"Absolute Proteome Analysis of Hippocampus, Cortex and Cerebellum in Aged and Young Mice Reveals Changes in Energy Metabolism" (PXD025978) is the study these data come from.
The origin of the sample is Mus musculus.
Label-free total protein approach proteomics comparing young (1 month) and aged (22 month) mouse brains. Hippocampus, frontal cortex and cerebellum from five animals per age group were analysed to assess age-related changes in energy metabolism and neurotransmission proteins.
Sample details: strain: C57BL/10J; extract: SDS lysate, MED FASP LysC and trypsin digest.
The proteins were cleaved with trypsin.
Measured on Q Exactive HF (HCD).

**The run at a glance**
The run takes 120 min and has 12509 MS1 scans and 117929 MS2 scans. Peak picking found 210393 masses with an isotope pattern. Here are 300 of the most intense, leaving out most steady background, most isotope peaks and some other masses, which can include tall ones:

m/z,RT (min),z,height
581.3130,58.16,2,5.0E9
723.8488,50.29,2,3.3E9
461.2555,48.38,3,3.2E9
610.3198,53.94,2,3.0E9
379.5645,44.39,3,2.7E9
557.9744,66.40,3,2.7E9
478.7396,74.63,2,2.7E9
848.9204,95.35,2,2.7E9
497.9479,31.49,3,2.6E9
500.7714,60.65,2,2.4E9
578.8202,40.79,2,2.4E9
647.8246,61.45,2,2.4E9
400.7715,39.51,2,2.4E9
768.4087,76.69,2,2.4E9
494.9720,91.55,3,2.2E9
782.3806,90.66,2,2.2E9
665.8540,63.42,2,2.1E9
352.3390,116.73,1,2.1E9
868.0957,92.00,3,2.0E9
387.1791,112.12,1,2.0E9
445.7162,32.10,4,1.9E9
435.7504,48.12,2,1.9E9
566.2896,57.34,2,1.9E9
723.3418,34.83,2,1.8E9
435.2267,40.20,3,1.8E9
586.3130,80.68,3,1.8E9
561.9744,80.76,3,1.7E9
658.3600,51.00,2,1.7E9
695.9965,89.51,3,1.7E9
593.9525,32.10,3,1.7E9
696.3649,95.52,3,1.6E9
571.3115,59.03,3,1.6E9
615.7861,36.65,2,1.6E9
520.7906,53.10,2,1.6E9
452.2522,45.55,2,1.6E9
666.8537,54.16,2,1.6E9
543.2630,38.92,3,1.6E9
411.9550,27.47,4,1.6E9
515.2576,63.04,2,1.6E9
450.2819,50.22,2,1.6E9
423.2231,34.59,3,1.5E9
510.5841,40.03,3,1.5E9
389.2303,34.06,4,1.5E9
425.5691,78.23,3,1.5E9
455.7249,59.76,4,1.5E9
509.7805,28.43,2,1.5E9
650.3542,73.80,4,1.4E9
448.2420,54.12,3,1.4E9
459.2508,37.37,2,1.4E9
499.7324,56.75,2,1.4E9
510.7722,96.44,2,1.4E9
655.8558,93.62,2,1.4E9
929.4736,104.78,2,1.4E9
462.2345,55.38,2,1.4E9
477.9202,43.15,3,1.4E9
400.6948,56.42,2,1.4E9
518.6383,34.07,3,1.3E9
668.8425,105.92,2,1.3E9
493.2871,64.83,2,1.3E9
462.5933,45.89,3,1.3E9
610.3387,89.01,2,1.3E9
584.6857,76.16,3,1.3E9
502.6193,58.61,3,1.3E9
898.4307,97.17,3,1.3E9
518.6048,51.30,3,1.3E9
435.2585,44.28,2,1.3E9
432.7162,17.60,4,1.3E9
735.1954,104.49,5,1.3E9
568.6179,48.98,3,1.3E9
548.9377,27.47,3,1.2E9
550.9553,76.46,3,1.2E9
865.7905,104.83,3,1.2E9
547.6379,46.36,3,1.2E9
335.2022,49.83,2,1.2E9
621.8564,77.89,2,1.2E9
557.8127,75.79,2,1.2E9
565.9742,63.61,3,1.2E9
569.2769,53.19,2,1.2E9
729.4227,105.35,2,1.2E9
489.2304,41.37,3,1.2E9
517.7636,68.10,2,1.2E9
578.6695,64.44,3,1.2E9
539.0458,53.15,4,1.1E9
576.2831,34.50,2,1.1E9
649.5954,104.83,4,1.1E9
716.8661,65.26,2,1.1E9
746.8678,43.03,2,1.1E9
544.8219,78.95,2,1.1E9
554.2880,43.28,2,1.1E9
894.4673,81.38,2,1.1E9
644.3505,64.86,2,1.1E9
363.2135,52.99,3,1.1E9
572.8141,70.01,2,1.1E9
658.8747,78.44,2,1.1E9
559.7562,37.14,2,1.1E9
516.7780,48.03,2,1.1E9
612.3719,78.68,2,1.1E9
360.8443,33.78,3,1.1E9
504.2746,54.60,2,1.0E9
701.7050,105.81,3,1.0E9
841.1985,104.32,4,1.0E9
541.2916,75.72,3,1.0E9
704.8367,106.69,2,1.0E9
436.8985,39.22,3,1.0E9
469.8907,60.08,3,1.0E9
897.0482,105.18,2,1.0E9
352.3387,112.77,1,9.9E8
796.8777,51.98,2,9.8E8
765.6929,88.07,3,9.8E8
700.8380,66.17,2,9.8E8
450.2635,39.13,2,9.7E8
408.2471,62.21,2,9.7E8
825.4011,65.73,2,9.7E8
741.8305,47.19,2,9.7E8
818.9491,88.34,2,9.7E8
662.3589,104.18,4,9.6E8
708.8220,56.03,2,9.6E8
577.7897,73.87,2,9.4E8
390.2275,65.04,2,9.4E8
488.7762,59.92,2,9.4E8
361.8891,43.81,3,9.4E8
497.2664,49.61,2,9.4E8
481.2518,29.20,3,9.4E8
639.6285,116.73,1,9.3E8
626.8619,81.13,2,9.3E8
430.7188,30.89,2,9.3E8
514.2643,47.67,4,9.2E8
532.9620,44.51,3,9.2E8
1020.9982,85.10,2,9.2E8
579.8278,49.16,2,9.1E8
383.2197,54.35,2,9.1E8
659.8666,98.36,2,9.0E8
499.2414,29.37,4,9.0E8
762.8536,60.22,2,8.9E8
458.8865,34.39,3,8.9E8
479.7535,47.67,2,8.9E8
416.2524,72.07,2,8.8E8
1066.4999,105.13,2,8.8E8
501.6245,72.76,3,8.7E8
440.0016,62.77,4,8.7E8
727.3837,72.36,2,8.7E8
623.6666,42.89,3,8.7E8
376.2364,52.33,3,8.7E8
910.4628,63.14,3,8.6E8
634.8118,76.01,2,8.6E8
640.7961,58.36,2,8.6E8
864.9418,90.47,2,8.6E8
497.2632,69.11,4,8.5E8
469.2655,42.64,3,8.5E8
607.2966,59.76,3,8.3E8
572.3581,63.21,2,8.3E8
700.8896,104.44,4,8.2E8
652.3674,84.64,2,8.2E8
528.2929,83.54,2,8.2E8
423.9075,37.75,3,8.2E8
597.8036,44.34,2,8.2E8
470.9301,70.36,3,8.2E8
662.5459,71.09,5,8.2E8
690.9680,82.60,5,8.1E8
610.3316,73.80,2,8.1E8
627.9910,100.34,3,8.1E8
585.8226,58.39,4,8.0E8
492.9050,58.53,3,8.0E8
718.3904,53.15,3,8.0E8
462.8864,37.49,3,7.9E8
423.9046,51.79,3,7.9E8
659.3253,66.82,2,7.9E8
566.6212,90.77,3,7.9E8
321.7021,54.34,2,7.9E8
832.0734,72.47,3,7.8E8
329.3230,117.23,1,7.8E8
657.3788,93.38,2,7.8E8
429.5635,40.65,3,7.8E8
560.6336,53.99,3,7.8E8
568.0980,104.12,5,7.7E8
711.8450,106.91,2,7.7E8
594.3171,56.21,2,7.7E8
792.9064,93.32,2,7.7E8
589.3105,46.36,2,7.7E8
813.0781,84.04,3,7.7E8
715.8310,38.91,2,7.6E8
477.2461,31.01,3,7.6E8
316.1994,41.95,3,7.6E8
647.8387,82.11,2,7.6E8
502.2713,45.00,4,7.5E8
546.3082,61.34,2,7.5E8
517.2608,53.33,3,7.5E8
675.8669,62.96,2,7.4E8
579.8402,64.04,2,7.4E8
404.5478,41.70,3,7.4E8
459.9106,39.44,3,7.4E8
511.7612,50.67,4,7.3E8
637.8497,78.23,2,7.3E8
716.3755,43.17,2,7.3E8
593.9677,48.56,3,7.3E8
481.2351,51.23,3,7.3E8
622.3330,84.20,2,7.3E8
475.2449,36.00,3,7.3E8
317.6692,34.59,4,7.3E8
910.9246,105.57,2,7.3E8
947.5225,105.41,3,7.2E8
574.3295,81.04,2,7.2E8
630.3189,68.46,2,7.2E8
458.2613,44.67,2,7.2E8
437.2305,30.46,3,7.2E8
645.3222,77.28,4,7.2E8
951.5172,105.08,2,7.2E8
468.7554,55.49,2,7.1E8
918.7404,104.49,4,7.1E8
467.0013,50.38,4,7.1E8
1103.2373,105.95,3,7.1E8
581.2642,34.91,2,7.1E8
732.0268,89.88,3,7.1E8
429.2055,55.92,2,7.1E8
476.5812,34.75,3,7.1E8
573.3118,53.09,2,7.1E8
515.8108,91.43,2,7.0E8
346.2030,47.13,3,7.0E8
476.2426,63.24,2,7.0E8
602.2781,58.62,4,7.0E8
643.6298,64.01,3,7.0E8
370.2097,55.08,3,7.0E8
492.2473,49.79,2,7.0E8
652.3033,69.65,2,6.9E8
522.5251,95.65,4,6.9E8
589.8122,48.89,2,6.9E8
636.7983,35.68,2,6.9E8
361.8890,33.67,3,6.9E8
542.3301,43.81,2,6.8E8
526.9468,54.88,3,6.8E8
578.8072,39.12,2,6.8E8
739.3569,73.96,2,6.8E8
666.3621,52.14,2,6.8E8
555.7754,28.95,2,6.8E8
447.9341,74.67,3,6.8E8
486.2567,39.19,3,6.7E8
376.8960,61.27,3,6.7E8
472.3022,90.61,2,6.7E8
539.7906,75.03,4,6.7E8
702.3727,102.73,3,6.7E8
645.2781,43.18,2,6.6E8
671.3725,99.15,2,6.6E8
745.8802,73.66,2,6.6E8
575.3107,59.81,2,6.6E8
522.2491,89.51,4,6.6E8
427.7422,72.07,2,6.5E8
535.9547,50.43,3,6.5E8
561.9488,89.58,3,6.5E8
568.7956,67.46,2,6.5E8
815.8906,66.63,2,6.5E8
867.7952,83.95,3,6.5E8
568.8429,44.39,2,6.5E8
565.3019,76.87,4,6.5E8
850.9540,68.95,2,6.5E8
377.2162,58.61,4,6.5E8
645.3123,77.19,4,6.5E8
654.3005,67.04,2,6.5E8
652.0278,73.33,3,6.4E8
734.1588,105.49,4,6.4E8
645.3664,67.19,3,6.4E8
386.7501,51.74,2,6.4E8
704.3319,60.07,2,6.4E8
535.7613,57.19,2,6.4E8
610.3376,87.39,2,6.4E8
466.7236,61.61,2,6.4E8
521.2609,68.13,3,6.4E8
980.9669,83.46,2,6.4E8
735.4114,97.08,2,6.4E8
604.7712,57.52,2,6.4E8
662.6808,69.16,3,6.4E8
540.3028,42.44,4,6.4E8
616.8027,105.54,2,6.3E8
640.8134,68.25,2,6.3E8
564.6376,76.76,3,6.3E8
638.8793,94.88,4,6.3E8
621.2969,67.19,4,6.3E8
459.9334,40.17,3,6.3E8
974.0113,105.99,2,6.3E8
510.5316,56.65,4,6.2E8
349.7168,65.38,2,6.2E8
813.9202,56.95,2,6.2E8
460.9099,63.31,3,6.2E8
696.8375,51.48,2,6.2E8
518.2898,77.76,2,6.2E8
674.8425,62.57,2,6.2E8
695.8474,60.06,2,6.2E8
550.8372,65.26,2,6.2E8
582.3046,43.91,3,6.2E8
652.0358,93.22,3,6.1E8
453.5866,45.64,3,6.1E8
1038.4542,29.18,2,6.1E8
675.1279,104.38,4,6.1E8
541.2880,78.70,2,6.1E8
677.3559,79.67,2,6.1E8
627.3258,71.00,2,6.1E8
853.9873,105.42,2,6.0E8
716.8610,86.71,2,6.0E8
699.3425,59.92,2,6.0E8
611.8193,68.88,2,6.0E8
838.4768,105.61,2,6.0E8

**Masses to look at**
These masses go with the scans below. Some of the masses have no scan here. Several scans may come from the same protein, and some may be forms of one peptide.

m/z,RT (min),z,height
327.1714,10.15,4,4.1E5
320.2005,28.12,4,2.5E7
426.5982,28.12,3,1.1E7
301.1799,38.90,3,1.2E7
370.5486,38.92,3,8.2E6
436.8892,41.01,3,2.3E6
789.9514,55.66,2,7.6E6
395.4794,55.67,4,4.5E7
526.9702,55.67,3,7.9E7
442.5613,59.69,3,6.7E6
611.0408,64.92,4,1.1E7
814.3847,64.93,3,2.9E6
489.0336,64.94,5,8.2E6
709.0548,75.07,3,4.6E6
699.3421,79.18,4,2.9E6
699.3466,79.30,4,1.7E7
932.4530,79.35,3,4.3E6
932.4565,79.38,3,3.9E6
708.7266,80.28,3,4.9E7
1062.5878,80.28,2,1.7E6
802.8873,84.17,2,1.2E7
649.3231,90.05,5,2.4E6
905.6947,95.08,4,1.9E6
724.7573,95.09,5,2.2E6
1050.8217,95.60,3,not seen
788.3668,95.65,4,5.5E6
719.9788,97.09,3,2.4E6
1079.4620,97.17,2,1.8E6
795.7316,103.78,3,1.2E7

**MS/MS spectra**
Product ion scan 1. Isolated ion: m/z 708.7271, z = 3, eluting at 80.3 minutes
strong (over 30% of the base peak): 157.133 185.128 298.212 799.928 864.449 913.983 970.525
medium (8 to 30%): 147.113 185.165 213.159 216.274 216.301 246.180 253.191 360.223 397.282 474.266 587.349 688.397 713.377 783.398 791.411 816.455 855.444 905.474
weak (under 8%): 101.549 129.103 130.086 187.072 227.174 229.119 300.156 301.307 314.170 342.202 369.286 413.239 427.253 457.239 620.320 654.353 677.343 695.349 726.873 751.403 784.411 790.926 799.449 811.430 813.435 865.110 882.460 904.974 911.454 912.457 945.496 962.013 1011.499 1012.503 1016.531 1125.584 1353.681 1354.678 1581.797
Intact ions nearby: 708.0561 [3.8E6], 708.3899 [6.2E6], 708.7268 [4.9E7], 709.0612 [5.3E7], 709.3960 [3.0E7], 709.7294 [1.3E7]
Potential peptides: {"ALIVEPSRELAEQTLNNVK": "firm"}
Protein: ATP-dependent RNA helicase DDX1 (Ddx1, Q91VR5)
Assigned peaks: 129.103 y1-H2O, 130.086 y1-NH3, 147.113 y1, 157.133 a2, 185.128 b2, 185.165 int IV-CO, 213.159 int IV, 227.174 int LI, 229.119 int VE, 246.180 y2, 298.212 b3, 314.170 int ELA, 342.202 int IVE, 360.223 y3, 369.286 a4, 397.282 b4, 457.239 y4-NH3, 474.266 y4, 587.349 y5, 654.353 int PSRELA, 688.397 y6, 751.403 y13++, 790.926 y14-H2O++, 791.411 y14-NH3++, 799.928 y14++, 816.455 y7, 855.444 y15-H2O++, 864.449 y15++, 904.974 y16-H2O++, 905.474 y16-NH3++, 913.983 y16++, 945.496 y8, 962.013 y17-NH3++, 970.525 y17++, 1016.531 y9

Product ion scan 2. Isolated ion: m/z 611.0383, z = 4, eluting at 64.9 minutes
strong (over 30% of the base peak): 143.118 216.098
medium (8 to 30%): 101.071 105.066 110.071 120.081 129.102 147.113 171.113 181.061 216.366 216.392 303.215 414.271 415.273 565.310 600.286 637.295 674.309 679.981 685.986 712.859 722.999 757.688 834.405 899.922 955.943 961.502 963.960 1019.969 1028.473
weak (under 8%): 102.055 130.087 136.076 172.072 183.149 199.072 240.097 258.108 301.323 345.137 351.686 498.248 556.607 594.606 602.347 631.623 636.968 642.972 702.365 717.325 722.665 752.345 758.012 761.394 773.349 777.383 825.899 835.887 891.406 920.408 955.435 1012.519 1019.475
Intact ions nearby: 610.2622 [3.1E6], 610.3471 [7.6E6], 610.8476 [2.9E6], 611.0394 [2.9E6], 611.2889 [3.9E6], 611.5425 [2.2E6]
Potential peptides: {"GISQEQMNEFRASFNHFDRK": "firm"}
Protein: a variant or close relative of Alpha-actinin-1 (Actn1, Q7TPR4)
Assigned peaks: 101.071 Imm-Q, 102.055 Imm-E, 110.071 Imm-H, 120.081 Imm-F, 129.102 y1-H2O, 130.087 y1-NH3, 143.118 a2, 147.113 y1, 171.113 b2, 216.098 int SQ, 240.097 int QE-H2O, 258.108 int QE, 303.215 y2, 345.137 int SQE, 351.686 y5++, 556.607 y13+++, 565.310 y4, 600.286 y14+++, 642.972 y15+++, 685.986 y16+++, 702.365 y5, 712.859 y11++, 757.688 y18+++, 777.383 y12++, 825.899 y13-NH3++, 834.405 y13++, 891.406 y14-NH3++, 899.922 y14++, 955.435 y15-NH3++, 955.943 y15-NH3++ 13C, 963.960 y15++, 1019.475 y16-H2O++, 1019.969 y16-NH3++, 1028.473 y16++

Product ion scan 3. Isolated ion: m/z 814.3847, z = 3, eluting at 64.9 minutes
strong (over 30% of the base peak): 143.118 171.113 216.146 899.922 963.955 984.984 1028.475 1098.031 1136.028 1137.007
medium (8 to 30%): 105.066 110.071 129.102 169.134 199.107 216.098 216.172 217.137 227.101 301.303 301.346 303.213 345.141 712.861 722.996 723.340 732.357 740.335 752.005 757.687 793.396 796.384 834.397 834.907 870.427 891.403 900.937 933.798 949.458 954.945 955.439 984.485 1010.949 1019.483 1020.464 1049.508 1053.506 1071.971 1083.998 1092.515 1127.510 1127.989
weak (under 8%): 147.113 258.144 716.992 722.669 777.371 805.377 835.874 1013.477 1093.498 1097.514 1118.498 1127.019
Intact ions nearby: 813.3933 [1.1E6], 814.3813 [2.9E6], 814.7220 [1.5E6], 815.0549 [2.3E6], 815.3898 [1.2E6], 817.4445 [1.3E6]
The same neutral mass as scan 2, in a different charge state and at about the same time. The peaks in common include scan 2's y1, y2, y11++, y13++, y14++, y15++, y16++ and y18+++.
Potential peptides: {"GISQEQMNEFRASFNHFDRK": "firm"}
Protein: a variant or close relative of Alpha-actinin-1 (Actn1, Q7TPR4)
Assigned peaks: 110.071 Imm-H, 129.102 y1-H2O, 143.118 a2, 147.113 y1, 171.113 b2, 216.098 int SQ, 258.144 b3, 303.213 y2, 345.141 int SQE, 712.861 y11++, 757.687 y18+++, 834.397 y13++, 891.403 y14-NH3++, 899.922 y14++, 954.945 y15-H2O++, 955.439 y15-NH3++, 963.955 y15++, 1028.475 y16++, 1083.998 y17-NH3++, 1092.515 y17++, 1127.019 y18-H2O++, 1127.510 y18-NH3++, 1136.028 y18++

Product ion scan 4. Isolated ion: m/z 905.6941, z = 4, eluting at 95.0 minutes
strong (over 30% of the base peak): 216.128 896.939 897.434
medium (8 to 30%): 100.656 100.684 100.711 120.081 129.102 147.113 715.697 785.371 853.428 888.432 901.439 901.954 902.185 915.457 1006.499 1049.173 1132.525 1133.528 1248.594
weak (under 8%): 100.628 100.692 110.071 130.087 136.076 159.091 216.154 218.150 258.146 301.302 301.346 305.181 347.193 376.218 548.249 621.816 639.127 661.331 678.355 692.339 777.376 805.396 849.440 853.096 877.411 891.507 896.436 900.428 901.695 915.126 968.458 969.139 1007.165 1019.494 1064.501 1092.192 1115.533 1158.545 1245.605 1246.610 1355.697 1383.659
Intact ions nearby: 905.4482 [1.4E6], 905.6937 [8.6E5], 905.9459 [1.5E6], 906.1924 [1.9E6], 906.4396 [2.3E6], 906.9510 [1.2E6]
Potential peptides: {"LRLSNRPAFMPSEGRMVSDINNAWGCLEQAEK": "good"}
Protein: Alpha-actinin-1 (Actn1, Q7TPR4)
Assigned peaks: 120.081 Imm-F, 129.102 y1-H2O, 130.087 y1-NH3, 147.113 y1, 159.091 Imm-W, 258.146 y2-H2O, 347.193 y3, 715.697 b19+++, 853.096 b23+++, 853.428 b23+++ 13C, 877.411 y8, 891.507 b8-NH3, 901.439 prec-NH3++++, 901.695 prec-NH3++++ 13C, 915.126 b24+++, 915.457 b24+++ 13C, 968.458 b26+++, 1049.173 b28+++, 1115.533 b30+++, 1158.545 b31+++
Probably co-isolated: QLADHLGFEFFEASAK (2+, m/z 905.44): 218.150 y2, 305.181 y3, 376.218 y4, 678.355 b6, 1132.525 y10

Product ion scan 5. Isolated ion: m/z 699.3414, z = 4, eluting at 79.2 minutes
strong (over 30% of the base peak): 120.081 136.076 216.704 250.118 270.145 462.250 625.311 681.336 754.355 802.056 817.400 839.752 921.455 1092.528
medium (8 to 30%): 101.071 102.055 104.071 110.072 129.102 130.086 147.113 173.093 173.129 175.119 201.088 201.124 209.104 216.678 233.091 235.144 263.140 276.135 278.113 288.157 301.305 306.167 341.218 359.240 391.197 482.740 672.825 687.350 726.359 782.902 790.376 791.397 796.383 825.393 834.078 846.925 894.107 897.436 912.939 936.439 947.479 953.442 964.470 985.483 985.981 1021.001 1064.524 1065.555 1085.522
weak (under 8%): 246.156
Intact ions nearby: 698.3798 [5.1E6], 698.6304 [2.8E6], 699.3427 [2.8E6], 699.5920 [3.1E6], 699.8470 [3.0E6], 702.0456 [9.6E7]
Potential peptides: {"NYITEDELRRELPPDQAEYCIAR": "firm"}
Protein: Alpha-actinin-1 (Actn1, Q7TPR4)
Assigned peaks: 101.071 Imm-Q, 102.055 Imm-E, 136.076 Imm-Y, 173.093 int AE-CO, 175.119 y1, 201.088 int AE, 246.156 y2, 250.118 a2, 278.113 b2, 359.240 y3, 391.197 b3, 462.250 y4, 625.311 y5, 754.355 y6, 802.056 y20+++, 825.393 y7, 839.752 y21+++, 894.107 y22+++, 912.939 b15-NH3++, 921.455 b15++, 953.442 y8, 985.483 b16++, 985.981 b16++ 13C, 1021.001 b17++, 1085.522 b18++

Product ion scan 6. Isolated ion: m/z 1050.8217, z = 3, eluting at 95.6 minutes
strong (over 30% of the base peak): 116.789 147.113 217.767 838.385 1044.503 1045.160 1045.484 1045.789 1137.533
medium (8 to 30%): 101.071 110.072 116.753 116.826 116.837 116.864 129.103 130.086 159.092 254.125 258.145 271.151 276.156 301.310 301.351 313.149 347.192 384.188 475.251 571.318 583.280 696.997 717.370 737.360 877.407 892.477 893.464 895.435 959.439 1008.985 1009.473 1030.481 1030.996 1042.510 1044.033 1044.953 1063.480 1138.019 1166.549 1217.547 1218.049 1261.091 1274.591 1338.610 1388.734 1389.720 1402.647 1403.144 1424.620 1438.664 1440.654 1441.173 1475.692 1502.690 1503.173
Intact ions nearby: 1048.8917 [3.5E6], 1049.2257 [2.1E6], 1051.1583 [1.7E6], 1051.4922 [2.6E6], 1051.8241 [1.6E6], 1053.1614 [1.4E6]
Compared with scan 4, the neutral mass is about 469.30 Da lighter. Shared peaks include that scan's y1, y3 and y8.
Potential peptides: {"NRPAFMPSEGRMVSDINNAWGCLEQAEK": "good"}
Protein: Alpha-actinin-1 (Actn1, Q7TPR4)
Assigned peaks: 101.071 Imm-Q, 129.103 y1-H2O, 130.086 y1-NH3, 147.113 y1, 159.092 Imm-W, 254.125 b2-NH3, 258.145 y2-H2O, 271.151 b2, 276.156 y2, 347.192 y3, 475.251 y4, 717.370 y6, 737.360 b13++, 838.385 b15++, 877.407 y8, 1008.985 b18++, 1030.481 b9, 1044.503 b19++, 1045.160 prec-NH3+++, 1045.484 y9-H2O, 1063.480 y9, 1137.533 b20++, 1217.547 b22++, 1218.049 b22++ 13C, 1338.610 b24++, 1402.647 b25++, 1403.144 b25++ 13C, 1440.654 y26++, 1475.692 y13, 1502.690 b27++

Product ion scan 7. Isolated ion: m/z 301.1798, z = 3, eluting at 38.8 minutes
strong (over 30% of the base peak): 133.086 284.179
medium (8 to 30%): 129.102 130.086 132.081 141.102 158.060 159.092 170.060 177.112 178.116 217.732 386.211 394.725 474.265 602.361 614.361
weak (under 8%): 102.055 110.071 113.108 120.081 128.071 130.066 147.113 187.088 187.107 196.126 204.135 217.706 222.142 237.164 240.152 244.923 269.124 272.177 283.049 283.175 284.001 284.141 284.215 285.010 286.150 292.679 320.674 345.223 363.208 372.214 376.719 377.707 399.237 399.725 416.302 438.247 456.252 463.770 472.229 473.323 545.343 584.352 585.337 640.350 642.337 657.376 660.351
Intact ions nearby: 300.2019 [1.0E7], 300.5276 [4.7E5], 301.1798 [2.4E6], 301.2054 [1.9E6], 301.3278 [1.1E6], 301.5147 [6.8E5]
Potential peptides: {"LWERLGK": "firm"}
Protein: ATP-dependent RNA helicase DDX1 (Ddx1, Q91VR5)
Assigned peaks: 102.055 Imm-E, 129.102 y1-H2O, 130.086 y1-NH3, 147.113 y1, 159.092 Imm-W, 187.107 y2-NH3, 204.135 y2, 237.164 y4++, 272.177 a2, 292.679 y5-H2O++, 386.211 y6-NH3++, 394.725 y6++, 399.237 int ERL, 472.229 int WER, 473.323 y4, 584.352 y5-H2O, 585.337 y5-NH3, 602.361 y5

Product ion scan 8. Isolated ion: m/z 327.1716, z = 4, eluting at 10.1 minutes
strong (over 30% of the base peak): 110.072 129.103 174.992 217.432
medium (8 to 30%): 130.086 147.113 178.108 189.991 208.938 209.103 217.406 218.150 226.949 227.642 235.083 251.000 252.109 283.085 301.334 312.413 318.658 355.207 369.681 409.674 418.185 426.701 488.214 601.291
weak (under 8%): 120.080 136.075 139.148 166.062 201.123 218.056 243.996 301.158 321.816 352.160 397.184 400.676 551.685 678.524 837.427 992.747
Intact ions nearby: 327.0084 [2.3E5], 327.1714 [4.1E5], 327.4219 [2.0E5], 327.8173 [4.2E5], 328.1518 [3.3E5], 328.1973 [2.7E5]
Potential peptides: {"NHIRTDDVHAK": "firm"}
Protein: ATP-dependent RNA helicase DDX1 (Ddx1, Q91VR5)
Assigned peaks: 110.072 Imm-H, 129.103 y1-H2O, 130.086 y1-NH3, 147.113 y1, 178.108 y3++, 201.123 y2-NH3, 218.150 y2, 227.642 y4++, 235.083 b2-NH3, 252.109 b2, 352.160 int DVH, 355.207 y3, 418.185 b7-NH3++, 426.701 b7++

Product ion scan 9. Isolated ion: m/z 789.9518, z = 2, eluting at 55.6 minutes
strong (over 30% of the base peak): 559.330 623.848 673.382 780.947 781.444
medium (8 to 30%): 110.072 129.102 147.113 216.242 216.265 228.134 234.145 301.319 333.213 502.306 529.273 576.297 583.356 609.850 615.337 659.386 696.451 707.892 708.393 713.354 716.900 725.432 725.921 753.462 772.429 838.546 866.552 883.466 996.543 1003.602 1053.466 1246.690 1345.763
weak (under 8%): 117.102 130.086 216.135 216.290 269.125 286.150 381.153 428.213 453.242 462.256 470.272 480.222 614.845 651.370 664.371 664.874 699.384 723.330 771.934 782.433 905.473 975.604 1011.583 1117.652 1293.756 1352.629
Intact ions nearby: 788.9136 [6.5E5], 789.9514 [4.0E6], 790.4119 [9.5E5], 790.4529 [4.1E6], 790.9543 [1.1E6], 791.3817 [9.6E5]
Potential peptides: {"ERLAILGIHNEVSK": "firm"}
Protein: Alpha-actinin-1 (Actn1, Q7TPR4)
Assigned peaks: 110.072 Imm-H, 129.102 y1-H2O, 130.086 y1-NH3, 147.113 y1, 216.135 y2-H2O, 234.145 y2, 269.125 b2-NH3, 286.150 b2, 333.213 y3, 381.153 int HNE, 453.242 b4-NH3, 462.256 y4, 470.272 b4, 480.222 int HNEV, 502.306 b9++, 559.330 b10++, 576.297 y5, 583.356 b5, 614.845 b11-H2O++, 615.337 b11-NH3++, 623.848 b11++, 664.371 b12-H2O++, 664.874 b12-NH3++, 673.382 b12++, 707.892 b13-H2O++, 708.393 b13-NH3++, 713.354 y6, 716.900 b13++, 725.432 y13++, 753.462 b7, 780.947 prec-H2O++, 781.444 prec-NH3++, 838.546 a8, 866.552 b8, 883.466 y8, 975.604 a9, 996.543 y9, 1003.602 b9, 1117.652 b10, 1246.690 b11, 1293.756 y12, 1345.763 b12

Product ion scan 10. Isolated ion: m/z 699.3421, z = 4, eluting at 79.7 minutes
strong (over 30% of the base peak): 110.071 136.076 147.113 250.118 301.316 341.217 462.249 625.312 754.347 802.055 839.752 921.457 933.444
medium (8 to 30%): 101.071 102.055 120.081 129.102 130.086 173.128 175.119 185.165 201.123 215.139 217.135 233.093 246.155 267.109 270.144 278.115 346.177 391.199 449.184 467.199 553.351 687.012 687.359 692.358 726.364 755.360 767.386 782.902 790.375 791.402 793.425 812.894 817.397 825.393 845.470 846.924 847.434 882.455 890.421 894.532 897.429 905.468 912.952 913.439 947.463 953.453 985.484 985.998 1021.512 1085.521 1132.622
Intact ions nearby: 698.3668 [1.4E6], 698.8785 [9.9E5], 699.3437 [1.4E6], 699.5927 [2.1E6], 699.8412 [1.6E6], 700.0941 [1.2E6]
Same precursor as scan 5. Recurring here: scan 5's y2, y4, y5, y6, y7, y8, y20+++ and y21+++.
Potential peptides: {"NYITEDELRRELPPDQAEYCIAR": "good"}
Protein: Alpha-actinin-1 (Actn1, Q7TPR4)
Assigned peaks: 101.071 Imm-Q, 102.055 Imm-E, 136.076 Imm-Y, 175.119 y1, 215.139 int IT, 246.155 y2, 250.118 a2, 278.115 b2, 391.199 b3, 462.249 y4, 625.312 y5, 687.012 y17+++, 754.347 y6, 802.055 y20+++, 825.393 y7, 839.752 y21+++, 912.952 b15-NH3++, 921.457 b15++, 953.453 y8, 985.484 b16++, 1021.512 y17-NH3++, 1085.521 b18++

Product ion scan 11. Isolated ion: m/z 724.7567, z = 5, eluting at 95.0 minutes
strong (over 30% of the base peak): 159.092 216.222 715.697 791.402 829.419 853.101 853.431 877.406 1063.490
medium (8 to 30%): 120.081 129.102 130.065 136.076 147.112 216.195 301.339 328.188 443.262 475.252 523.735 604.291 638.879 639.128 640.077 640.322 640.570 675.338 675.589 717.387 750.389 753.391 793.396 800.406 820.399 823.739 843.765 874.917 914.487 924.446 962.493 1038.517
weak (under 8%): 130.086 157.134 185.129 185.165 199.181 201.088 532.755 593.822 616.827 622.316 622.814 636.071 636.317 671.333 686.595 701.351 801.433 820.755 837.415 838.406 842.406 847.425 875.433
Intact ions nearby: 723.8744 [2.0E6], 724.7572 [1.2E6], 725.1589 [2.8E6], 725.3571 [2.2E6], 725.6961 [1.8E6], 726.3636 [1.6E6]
Same neutral mass as scan 4, at another charge and at about the same time. The peaks in common include scan 4's b19+++, b23+++, y1 and y8.
Potential peptides: {"LRLSNRPAFMPSEGRMVSDINNAWGCLEQAEK": "good"}
Protein: Alpha-actinin-1 (Actn1, Q7TPR4)
Assigned peaks: 120.081 Imm-F, 129.102 y1-H2O, 130.086 y1-NH3, 147.112 y1, 159.092 Imm-W, 201.088 int AE, 475.252 y4, 523.735 y9-NH3++, 593.822 b10++, 604.291 y5, 715.697 b19+++, 717.387 y6, 750.389 b13++, 753.391 b20+++, 791.402 b21+++, 820.399 y7, 829.419 b22+++, 853.101 b23+++, 853.431 b23+++ 13C, 877.406 y8, 1063.490 y9

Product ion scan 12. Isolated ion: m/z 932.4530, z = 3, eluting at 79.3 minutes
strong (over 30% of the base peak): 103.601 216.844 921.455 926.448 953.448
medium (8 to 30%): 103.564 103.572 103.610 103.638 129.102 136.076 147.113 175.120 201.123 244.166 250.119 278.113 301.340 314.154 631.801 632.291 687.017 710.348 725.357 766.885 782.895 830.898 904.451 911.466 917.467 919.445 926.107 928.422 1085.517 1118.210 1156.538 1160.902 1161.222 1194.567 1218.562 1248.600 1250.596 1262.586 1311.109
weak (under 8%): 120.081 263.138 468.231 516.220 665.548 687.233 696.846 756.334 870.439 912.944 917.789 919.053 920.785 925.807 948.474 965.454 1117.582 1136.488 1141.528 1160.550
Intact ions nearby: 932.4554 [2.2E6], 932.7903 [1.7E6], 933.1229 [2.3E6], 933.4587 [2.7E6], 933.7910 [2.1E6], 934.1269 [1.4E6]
Potential peptides: {"NYITEDELRRELPPDQAEYCIAR isolated at M+1": "good"}
Protein: Alpha-actinin-1 (Actn1, Q7TPR4)
Assigned peaks: 136.076 Imm-Y, 175.120 y1, 250.119 a2, 278.113 b2, 468.231 y8-H2O++, 631.801 y11++, 710.348 b11++, 766.885 b12++, 830.898 y14++, 912.944 b15-NH3++, 921.455 b15++, 926.107 prec-H2O+++, 926.448 prec-NH3+++, 953.448 y8, 1085.517 b18++, 1218.562 b20++, 1250.596 y21-NH3++, 1262.586 y11

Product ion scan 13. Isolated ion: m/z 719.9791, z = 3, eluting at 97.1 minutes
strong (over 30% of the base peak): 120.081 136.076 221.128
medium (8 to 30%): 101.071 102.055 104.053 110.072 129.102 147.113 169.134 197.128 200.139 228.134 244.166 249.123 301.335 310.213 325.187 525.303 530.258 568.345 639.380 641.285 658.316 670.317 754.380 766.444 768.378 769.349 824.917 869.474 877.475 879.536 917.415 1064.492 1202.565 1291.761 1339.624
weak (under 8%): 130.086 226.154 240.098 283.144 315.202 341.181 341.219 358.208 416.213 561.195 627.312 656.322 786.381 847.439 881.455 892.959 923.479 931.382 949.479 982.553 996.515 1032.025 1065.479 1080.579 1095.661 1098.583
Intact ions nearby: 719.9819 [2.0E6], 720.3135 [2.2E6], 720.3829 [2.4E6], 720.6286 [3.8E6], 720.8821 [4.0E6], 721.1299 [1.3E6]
Potential peptides: {"IDCDNLEQYFMQQGGGPDK": "firm"}
Protein: ATP-dependent RNA helicase DDX1 (Ddx1, Q91VR5)
Assigned peaks: 101.071 Imm-Q, 102.055 Imm-E, 104.053 Imm-M, 120.081 Imm-F, 129.102 y1-H2O, 130.086 y1-NH3, 136.076 Imm-Y, 147.113 y1, 341.181 y3-H2O, 416.213 y4, 530.258 y6, 561.195 b5, 641.285 y7-NH3, 658.316 y7, 769.349 y8-NH3, 786.381 y8, 917.415 y9, 931.382 b8, 1064.492 y10

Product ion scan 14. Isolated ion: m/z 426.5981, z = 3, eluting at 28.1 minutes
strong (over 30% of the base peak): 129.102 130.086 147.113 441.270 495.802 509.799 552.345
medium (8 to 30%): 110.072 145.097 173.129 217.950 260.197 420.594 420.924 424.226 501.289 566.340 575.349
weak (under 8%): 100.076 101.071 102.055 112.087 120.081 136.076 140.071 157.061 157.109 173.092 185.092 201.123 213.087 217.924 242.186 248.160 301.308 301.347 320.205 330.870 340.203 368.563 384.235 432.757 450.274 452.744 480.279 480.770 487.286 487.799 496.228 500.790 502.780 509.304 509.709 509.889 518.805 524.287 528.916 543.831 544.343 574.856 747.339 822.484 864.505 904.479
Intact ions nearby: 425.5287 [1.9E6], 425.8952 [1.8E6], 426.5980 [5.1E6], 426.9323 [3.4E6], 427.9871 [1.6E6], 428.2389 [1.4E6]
Potential peptides: {"RINVRIEHIK": "firm"}
Protein: Large ribosomal subunit protein eL21 (Rpl21, O09167)
Assigned peaks: 102.055 Imm-E, 110.072 Imm-H, 112.087 Imm-R-NH3, 129.102 y1-H2O, 130.086 y1-NH3, 147.113 y1, 242.186 y2-H2O, 260.197 y2, 320.205 b5++, 384.235 b3, 420.594 prec-H2O+++, 420.924 prec-NH3+++, 432.757 b7-NH3++, 441.270 b7++, 500.790 b8-H2O++, 501.289 b8-NH3++, 509.799 b8++, 566.340 b9++, 864.505 b7-NH3

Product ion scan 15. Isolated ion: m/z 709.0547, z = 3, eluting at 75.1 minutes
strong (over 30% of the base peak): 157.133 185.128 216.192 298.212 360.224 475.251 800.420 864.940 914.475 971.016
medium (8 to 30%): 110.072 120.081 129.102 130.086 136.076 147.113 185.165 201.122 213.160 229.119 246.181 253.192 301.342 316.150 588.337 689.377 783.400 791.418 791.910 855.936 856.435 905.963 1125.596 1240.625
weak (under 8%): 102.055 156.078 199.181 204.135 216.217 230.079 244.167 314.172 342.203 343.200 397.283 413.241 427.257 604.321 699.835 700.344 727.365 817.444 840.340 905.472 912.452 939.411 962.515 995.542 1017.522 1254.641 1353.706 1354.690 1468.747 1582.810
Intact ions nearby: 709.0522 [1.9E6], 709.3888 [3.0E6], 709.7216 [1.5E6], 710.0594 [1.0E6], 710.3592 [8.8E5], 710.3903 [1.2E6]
Against scan 1, the neutral mass is about 0.98 Da heavier. Shared peaks include that scan's b2, b3, b4, y1, y2 and y3. Shifted by that mass: that scan's y4 to 475.251, y5 to 588.337, y6 to 689.377, y7 to 817.444, y9 to 1017.522.
Potential peptides: {"ALIVEPSRELAEQTLN[+0.9840]NVK": "firm"}
Protein: ATP-dependent RNA helicase DDX1 (Ddx1, Q91VR5)
Assigned peaks: 102.055 Imm-E, 129.102 y1-H2O, 130.086 y1-NH3, 147.113 y1, 157.133 a2, 185.128 b2, 185.165 int IV-CO, 201.122 int VE-CO, 213.160 int IV, 229.119 int VE, 230.079 int N[+0.9840]N, 246.181 y2, 298.212 b3, 314.172 int ELA, 342.203 int IVE, 343.200 y3-NH3, 360.224 y3, 397.283 b4, 475.251 y4, 588.337 y5, 689.377 y6, 791.418 y14-H2O++, 791.910 y14-NH3++, 800.420 y14++, 817.444 y7, 855.936 y15-H2O++, 856.435 y15-NH3++, 864.940 y15++, 905.472 y16-H2O++, 905.963 y16-NH3++, 914.475 y16++, 971.016 y17++, 1017.522 y9, 1582.810 y14-NH3

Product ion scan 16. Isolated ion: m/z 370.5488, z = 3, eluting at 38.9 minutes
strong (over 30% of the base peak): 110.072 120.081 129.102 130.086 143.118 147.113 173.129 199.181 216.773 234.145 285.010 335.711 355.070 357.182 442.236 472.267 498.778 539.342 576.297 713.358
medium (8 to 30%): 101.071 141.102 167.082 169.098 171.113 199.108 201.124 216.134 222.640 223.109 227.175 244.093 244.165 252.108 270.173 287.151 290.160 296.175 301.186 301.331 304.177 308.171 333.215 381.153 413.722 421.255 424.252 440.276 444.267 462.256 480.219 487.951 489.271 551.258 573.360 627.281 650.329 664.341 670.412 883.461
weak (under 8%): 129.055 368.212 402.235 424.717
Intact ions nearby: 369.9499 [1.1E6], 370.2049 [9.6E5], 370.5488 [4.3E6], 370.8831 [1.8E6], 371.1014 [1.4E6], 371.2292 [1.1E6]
Compared with scan 9, the neutral mass is about 469.26 Da lighter. Shared peaks include that scan's y1, y2, y3, y4, y5, y6 and y8.
Potential peptides: {"ILGIHNEVSK": "firm"}
Protein: Alpha-actinin-1 (Actn1, Q7TPR4)
Assigned peaks: 110.072 Imm-H, 129.102 y1-H2O, 130.086 y1-NH3, 147.113 y1, 199.181 a2, 216.134 y2-H2O, 227.175 b2, 234.145 y2, 308.171 int GIH, 333.215 y3, 357.182 y6++, 381.153 int HNE, 413.722 y7++, 421.255 int LGIH, 442.236 y8++, 462.256 y4, 480.219 int HNEV, 498.778 y9++, 576.297 y5, 713.358 y6, 883.461 y8

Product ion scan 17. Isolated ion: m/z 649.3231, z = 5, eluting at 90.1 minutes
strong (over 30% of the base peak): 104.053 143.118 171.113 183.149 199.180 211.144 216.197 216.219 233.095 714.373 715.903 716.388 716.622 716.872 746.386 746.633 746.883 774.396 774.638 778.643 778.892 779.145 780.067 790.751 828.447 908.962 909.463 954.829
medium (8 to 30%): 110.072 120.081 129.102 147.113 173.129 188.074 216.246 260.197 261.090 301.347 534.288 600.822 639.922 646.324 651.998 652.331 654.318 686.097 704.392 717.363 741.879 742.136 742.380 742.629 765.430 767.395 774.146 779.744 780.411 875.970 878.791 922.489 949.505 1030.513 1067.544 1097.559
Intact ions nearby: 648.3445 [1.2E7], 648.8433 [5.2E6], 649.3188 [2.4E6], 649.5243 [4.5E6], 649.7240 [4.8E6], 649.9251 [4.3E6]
Potential peptides: {"MEEIGRISIEMHGTLEDQLSHLRQYEK": "tentative"}
Protein: Alpha-actinin-1 (Actn1, Q7TPR4), if the peptide is right
Assigned peaks: 104.053 Imm-M, 110.072 Imm-H, 129.102 y1-H2O, 147.113 y1, 233.095 a2, 261.090 b2, 651.998 y16+++, 652.331 y16+++ 13C, 908.962 y15++, 909.463 y15++ 13C

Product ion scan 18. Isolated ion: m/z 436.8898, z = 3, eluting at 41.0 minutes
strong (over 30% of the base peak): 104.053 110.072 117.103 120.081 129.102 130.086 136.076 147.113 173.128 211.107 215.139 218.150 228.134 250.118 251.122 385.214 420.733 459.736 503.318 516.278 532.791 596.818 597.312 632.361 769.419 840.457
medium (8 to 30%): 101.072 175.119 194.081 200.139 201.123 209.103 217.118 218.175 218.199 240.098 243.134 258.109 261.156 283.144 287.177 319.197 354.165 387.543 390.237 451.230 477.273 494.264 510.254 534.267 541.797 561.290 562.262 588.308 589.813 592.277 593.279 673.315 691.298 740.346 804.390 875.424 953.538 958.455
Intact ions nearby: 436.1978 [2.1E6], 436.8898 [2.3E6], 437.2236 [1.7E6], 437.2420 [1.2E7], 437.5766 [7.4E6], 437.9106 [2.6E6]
Potential peptides: {"NYITEDELRR": "good"}
Protein: Alpha-actinin-1 (Actn1, Q7TPR4)
Assigned peaks: 136.076 Imm-Y, 175.119 y1, 250.118 a2, 287.177 y4++, 451.230 y7-NH3++, 459.736 y7++, 516.278 y8++
Probably co-isolated: VQELAHELATAK (3+, m/z 437.24): 147.113 y1, 218.150 y2, 228.134 b2, 319.197 y3, 390.237 y4, 503.318 y5, 632.361 y6, 769.419 y7, 840.457 y8, 953.538 y9

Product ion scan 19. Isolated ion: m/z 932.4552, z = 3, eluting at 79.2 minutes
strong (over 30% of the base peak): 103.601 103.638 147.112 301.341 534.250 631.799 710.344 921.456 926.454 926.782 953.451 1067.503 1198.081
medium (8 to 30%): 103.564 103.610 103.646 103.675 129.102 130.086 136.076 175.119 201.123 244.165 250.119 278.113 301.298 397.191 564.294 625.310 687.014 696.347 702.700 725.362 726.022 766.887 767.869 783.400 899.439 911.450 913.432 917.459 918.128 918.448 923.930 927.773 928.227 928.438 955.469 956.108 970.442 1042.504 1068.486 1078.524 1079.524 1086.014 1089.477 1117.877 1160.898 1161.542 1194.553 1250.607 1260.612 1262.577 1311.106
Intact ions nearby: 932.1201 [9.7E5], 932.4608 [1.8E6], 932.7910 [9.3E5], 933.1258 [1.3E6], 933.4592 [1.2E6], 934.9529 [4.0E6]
Potential peptides: {"NYITEDELRRELPPDQAEYCIAR isolated at M+1": "good"}
Protein: Alpha-actinin-1 (Actn1, Q7TPR4)
Assigned peaks: 136.076 Imm-Y, 175.119 y1, 250.119 a2, 278.113 b2, 625.310 y5, 631.799 y11++, 710.344 b11++, 766.887 b12++, 921.456 b15++, 926.454 prec-NH3+++, 926.782 prec-NH3+++ 13C, 953.451 y8, 1068.486 y9, 1078.524 y18-H2O++, 1250.607 y21-NH3++, 1262.577 y11

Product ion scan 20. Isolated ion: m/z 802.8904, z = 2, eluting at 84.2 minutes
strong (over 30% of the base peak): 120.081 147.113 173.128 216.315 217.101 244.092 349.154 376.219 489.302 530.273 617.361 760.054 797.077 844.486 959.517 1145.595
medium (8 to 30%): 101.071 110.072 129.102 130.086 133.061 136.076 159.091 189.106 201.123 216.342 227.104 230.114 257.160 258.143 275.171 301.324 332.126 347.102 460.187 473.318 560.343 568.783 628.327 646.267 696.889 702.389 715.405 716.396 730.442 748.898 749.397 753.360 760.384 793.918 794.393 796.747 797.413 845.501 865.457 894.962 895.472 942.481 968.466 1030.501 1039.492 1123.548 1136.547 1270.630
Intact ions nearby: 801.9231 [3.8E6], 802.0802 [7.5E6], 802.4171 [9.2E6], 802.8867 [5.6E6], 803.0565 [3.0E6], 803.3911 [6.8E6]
Potential peptides: {"ICDQWDNLGALTQK": "firm"}
Protein: Alpha-actinin-1 (Actn1, Q7TPR4)
Assigned peaks: 101.071 Imm-Q, 129.102 y1-H2O, 130.086 y1-NH3, 147.113 y1, 159.091 Imm-W, 189.106 a2, 217.101 b2, 230.114 int TQ, 244.092 int DQ, 257.160 y2-H2O, 258.143 y2-NH3, 275.171 y2, 332.126 b3, 347.102 int CDQ, 376.219 y3, 460.187 b4, 489.302 y4, 560.343 y5, 617.361 y6, 628.327 y11-H2O++, 646.267 b5, 730.442 y7, 844.486 y8, 942.481 y9-NH3, 959.517 y9, 1145.595 y10

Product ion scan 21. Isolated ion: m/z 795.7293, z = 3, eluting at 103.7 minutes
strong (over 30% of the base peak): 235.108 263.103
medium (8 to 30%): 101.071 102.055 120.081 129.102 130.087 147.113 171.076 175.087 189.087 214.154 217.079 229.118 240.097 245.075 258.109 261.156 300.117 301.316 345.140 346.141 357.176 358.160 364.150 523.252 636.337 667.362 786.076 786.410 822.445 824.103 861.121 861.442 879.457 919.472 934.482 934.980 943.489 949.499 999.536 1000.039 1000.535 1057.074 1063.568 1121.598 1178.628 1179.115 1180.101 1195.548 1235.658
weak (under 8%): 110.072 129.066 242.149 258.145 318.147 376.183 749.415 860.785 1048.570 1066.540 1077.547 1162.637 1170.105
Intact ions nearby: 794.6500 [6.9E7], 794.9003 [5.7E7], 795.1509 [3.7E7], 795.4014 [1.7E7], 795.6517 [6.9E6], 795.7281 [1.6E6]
Potential peptides: {"IDQLECDHQLIQEALIFDNK": "firm"}
Protein: Alpha-actinin-1 (Actn1, Q7TPR4)
Assigned peaks: 101.071 Imm-Q, 102.055 Imm-E, 110.072 Imm-H, 120.081 Imm-F, 129.102 y1-H2O, 130.087 y1-NH3, 147.113 y1, 229.118 b2, 261.156 y2, 357.176 b3, 376.183 y3, 523.252 y4, 636.337 y5, 749.415 y6, 949.499 y8, 1077.547 y9, 1195.548 b10

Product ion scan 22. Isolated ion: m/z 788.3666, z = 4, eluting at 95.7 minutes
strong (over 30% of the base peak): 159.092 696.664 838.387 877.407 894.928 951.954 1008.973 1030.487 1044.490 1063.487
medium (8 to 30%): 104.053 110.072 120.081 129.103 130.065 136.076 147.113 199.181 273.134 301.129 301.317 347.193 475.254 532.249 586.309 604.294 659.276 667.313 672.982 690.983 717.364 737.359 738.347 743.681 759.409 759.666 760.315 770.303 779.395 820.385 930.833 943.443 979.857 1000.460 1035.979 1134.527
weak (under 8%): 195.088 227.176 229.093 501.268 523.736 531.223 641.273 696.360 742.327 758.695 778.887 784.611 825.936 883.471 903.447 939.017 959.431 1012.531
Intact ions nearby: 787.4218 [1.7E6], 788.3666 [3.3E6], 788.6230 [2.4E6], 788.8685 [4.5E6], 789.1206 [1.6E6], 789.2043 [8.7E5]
Same neutral mass as scan 6, at another charge and at about the same time. Recurring here: that scan's b15++, b18++, b19++, y1, y3, y4, y8 and y9.
Potential peptides: {"NRPAFMPSEGRMVSDINNAWGCLEQAEK": "firm"}
Protein: Alpha-actinin-1 (Actn1, Q7TPR4)
Assigned peaks: 104.053 Imm-M, 120.081 Imm-F, 129.103 y1-H2O, 147.113 y1, 159.092 Imm-W, 229.093 int NN, 347.193 y3, 475.254 y4, 523.736 y9-NH3++, 532.249 y9++, 586.309 b5, 604.294 y5, 672.982 b18+++, 696.664 b19+++, 737.359 b13++, 738.347 y13++, 758.695 b20+++, 820.385 y7, 838.387 b15++, 877.407 y8, 894.928 b16++, 943.443 b17-NH3++, 951.954 b17++, 1000.460 b18-NH3++, 1008.973 b18++, 1030.487 b9, 1035.979 b19-NH3++, 1044.490 b19++, 1063.487 y9, 1134.527 y10

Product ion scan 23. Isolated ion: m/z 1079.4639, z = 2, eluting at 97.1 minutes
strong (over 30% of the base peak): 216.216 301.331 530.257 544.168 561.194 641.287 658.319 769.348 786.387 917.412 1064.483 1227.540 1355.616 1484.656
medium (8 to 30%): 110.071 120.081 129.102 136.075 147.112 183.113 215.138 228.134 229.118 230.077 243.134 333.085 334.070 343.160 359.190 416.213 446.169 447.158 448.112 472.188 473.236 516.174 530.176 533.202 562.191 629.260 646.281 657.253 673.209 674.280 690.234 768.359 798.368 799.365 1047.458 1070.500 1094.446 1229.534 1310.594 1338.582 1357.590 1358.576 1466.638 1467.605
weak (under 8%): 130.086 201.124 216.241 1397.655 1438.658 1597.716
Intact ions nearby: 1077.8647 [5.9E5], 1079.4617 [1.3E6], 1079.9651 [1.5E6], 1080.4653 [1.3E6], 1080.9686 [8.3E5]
The same neutral mass as scan 13, in a different charge state and at about the same time. Shared peaks include that scan's b5, y1, y4, y6, y7, y8, y9 and y10.
Potential peptides: {"IDCDNLEQYFMQQGGGPDK": "firm"}
Protein: ATP-dependent RNA helicase DDX1 (Ddx1, Q91VR5)
Assigned peaks: 120.081 Imm-F, 129.102 y1-H2O, 130.086 y1-NH3, 136.075 Imm-Y, 147.112 y1, 201.124 a2, 215.138 int LE-CO, 228.134 int NL, 229.118 b2, 230.077 int DN, 243.134 int LE, 333.085 int CDN, 334.070 int DCD, 343.160 int DNL, 359.190 y3, 416.213 y4, 446.169 int CDNL, 447.158 b4, 448.112 int DCDN, 473.236 y5, 530.257 y6, 533.202 a5, 544.168 b5-NH3, 561.194 b5, 641.287 y7-NH3, 646.281 a6, 657.253 b6-NH3, 658.319 y7, 674.280 b6, 768.359 y8-H2O, 769.348 y8-NH3, 786.387 y8, 799.365 y14++, 917.412 y9, 1047.458 y10-NH3, 1064.483 y10, 1094.446 b9, 1227.540 y11, 1338.582 y12-NH3, 1355.616 y12, 1466.638 y13-H2O, 1467.605 y13-NH3, 1484.656 y13, 1597.716 y14

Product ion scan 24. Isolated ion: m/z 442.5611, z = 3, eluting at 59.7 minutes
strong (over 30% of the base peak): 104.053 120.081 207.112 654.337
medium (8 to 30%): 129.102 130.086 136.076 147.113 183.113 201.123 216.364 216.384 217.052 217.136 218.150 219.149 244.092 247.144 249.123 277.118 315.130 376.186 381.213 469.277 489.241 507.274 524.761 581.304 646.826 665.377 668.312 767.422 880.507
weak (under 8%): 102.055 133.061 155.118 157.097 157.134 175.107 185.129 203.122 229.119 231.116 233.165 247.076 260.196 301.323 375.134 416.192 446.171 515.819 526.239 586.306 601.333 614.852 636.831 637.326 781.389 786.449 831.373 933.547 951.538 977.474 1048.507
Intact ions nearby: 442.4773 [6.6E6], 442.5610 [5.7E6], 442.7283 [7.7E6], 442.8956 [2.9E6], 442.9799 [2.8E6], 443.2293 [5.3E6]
Potential peptides: {"MDQAIIFCRTK": "firm"}
Protein: ATP-dependent RNA helicase DDX1 (Ddx1, Q91VR5)
Assigned peaks: 104.053 Imm-M, 120.081 Imm-F, 129.102 y1-H2O, 130.086 y1-NH3, 147.113 y1, 247.076 b2, 315.130 int DQA, 375.134 b3, 446.171 b4, 507.274 y4, 654.337 y5, 767.422 y6, 880.507 y7, 933.547 y8-H2O, 951.538 y8

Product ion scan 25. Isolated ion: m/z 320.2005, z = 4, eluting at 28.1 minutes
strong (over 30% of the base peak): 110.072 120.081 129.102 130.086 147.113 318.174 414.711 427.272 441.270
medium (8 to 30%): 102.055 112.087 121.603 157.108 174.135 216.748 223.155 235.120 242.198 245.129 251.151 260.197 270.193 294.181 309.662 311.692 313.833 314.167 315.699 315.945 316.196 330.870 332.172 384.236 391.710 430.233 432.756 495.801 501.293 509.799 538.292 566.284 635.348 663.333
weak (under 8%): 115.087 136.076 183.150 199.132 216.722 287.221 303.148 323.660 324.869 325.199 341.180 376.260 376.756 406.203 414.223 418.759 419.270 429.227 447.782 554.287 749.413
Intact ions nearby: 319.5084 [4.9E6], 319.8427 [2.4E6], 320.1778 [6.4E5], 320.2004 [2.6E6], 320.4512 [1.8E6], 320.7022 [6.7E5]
The same neutral mass as scan 14, at another charge and at about the same time. Recurring here: that scan's b3, b7++, b8++, y1 and y2.
Potential peptides: {"RINVRIEHIK": "firm"}
Protein: Large ribosomal subunit protein eL21 (Rpl21, O09167)
Assigned peaks: 102.055 Imm-E, 110.072 Imm-H, 112.087 Imm-R-NH3, 129.102 y1-H2O, 130.086 y1-NH3, 147.113 y1, 199.132 y3++, 242.198 a2, 260.197 y2, 270.193 b2, 311.692 b5-NH3++, 315.699 prec-H2O++++, 315.945 prec-NH3++++, 316.196 prec-NH3++++ 13C, 384.236 b3, 432.756 b7-NH3++, 441.270 b7++, 447.782 y7++, 495.801 y8-H2O++, 509.799 b8++

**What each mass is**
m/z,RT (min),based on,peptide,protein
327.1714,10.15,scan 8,NHIRTDDVHAK,Ddx1
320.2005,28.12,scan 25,RINVRIEHIK,Rpl21
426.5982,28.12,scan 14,RINVRIEHIK,Rpl21
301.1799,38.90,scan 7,LWERLGK,Ddx1
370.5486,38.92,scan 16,ILGIHNEVSK,Actn1
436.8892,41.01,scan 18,NYITEDELRR,Actn1
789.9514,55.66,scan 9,ERLAILGIHNEVSK,Actn1
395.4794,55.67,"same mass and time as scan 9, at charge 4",ERLAILGIHNEVSK,Actn1
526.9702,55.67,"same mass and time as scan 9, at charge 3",ERLAILGIHNEVSK,Actn1
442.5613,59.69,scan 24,MDQAIIFCRTK,Ddx1
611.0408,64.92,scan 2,GISQEQMNEFRASFNHFDRK,a variant or close relative of Actn1
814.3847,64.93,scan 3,GISQEQMNEFRASFNHFDRK,a variant or close relative of Actn1
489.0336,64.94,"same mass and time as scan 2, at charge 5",GISQEQMNEFRASFNHFDRK,a variant or close relative of Actn1
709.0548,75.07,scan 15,ALIVEPSRELAEQTLN[+0.9840]NVK,Ddx1
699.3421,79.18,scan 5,NYITEDELRRELPPDQAEYCIAR,Actn1
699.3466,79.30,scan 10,NYITEDELRRELPPDQAEYCIAR,Actn1
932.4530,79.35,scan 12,NYITEDELRRELPPDQAEYCIAR isolated at M+1,Actn1
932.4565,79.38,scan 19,NYITEDELRRELPPDQAEYCIAR isolated at M+1,Actn1
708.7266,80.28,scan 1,ALIVEPSRELAEQTLNNVK,Ddx1
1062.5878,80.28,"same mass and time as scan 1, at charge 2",ALIVEPSRELAEQTLNNVK,Ddx1
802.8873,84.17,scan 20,ICDQWDNLGALTQK,Actn1
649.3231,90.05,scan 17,MEEIGRISIEMHGTLEDQLSHLRQYEK (uncertain),"Actn1, if the peptide is right"
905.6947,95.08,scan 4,LRLSNRPAFMPSEGRMVSDINNAWGCLEQAEK,Actn1
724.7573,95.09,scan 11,LRLSNRPAFMPSEGRMVSDINNAWGCLEQAEK,Actn1
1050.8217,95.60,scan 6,NRPAFMPSEGRMVSDINNAWGCLEQAEK,Actn1
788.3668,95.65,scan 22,NRPAFMPSEGRMVSDINNAWGCLEQAEK,Actn1
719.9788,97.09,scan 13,IDCDNLEQYFMQQGGGPDK,Ddx1
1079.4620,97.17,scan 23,IDCDNLEQYFMQQGGGPDK,Ddx1
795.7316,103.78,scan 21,IDQLECDHQLIQEALIFDNK,Actn1

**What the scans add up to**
- Scans 1, 7, 8, 13, 15, 23 and 24: 5 peptides of ATP-dependent RNA helicase DDX1 (Ddx1, Q91VR5). These scans cover residues 289-307, 455-472 and 506-535 of its 740 residues.
- Scans 2, 3, 4, 5, 6, 9, 10, 11, 12, 16, 18, 19, 20, 21 and 22: 9 peptides of Alpha-actinin-1 (Actn1, Q7TPR4) or of its close relatives. Scan 17 may belong here too.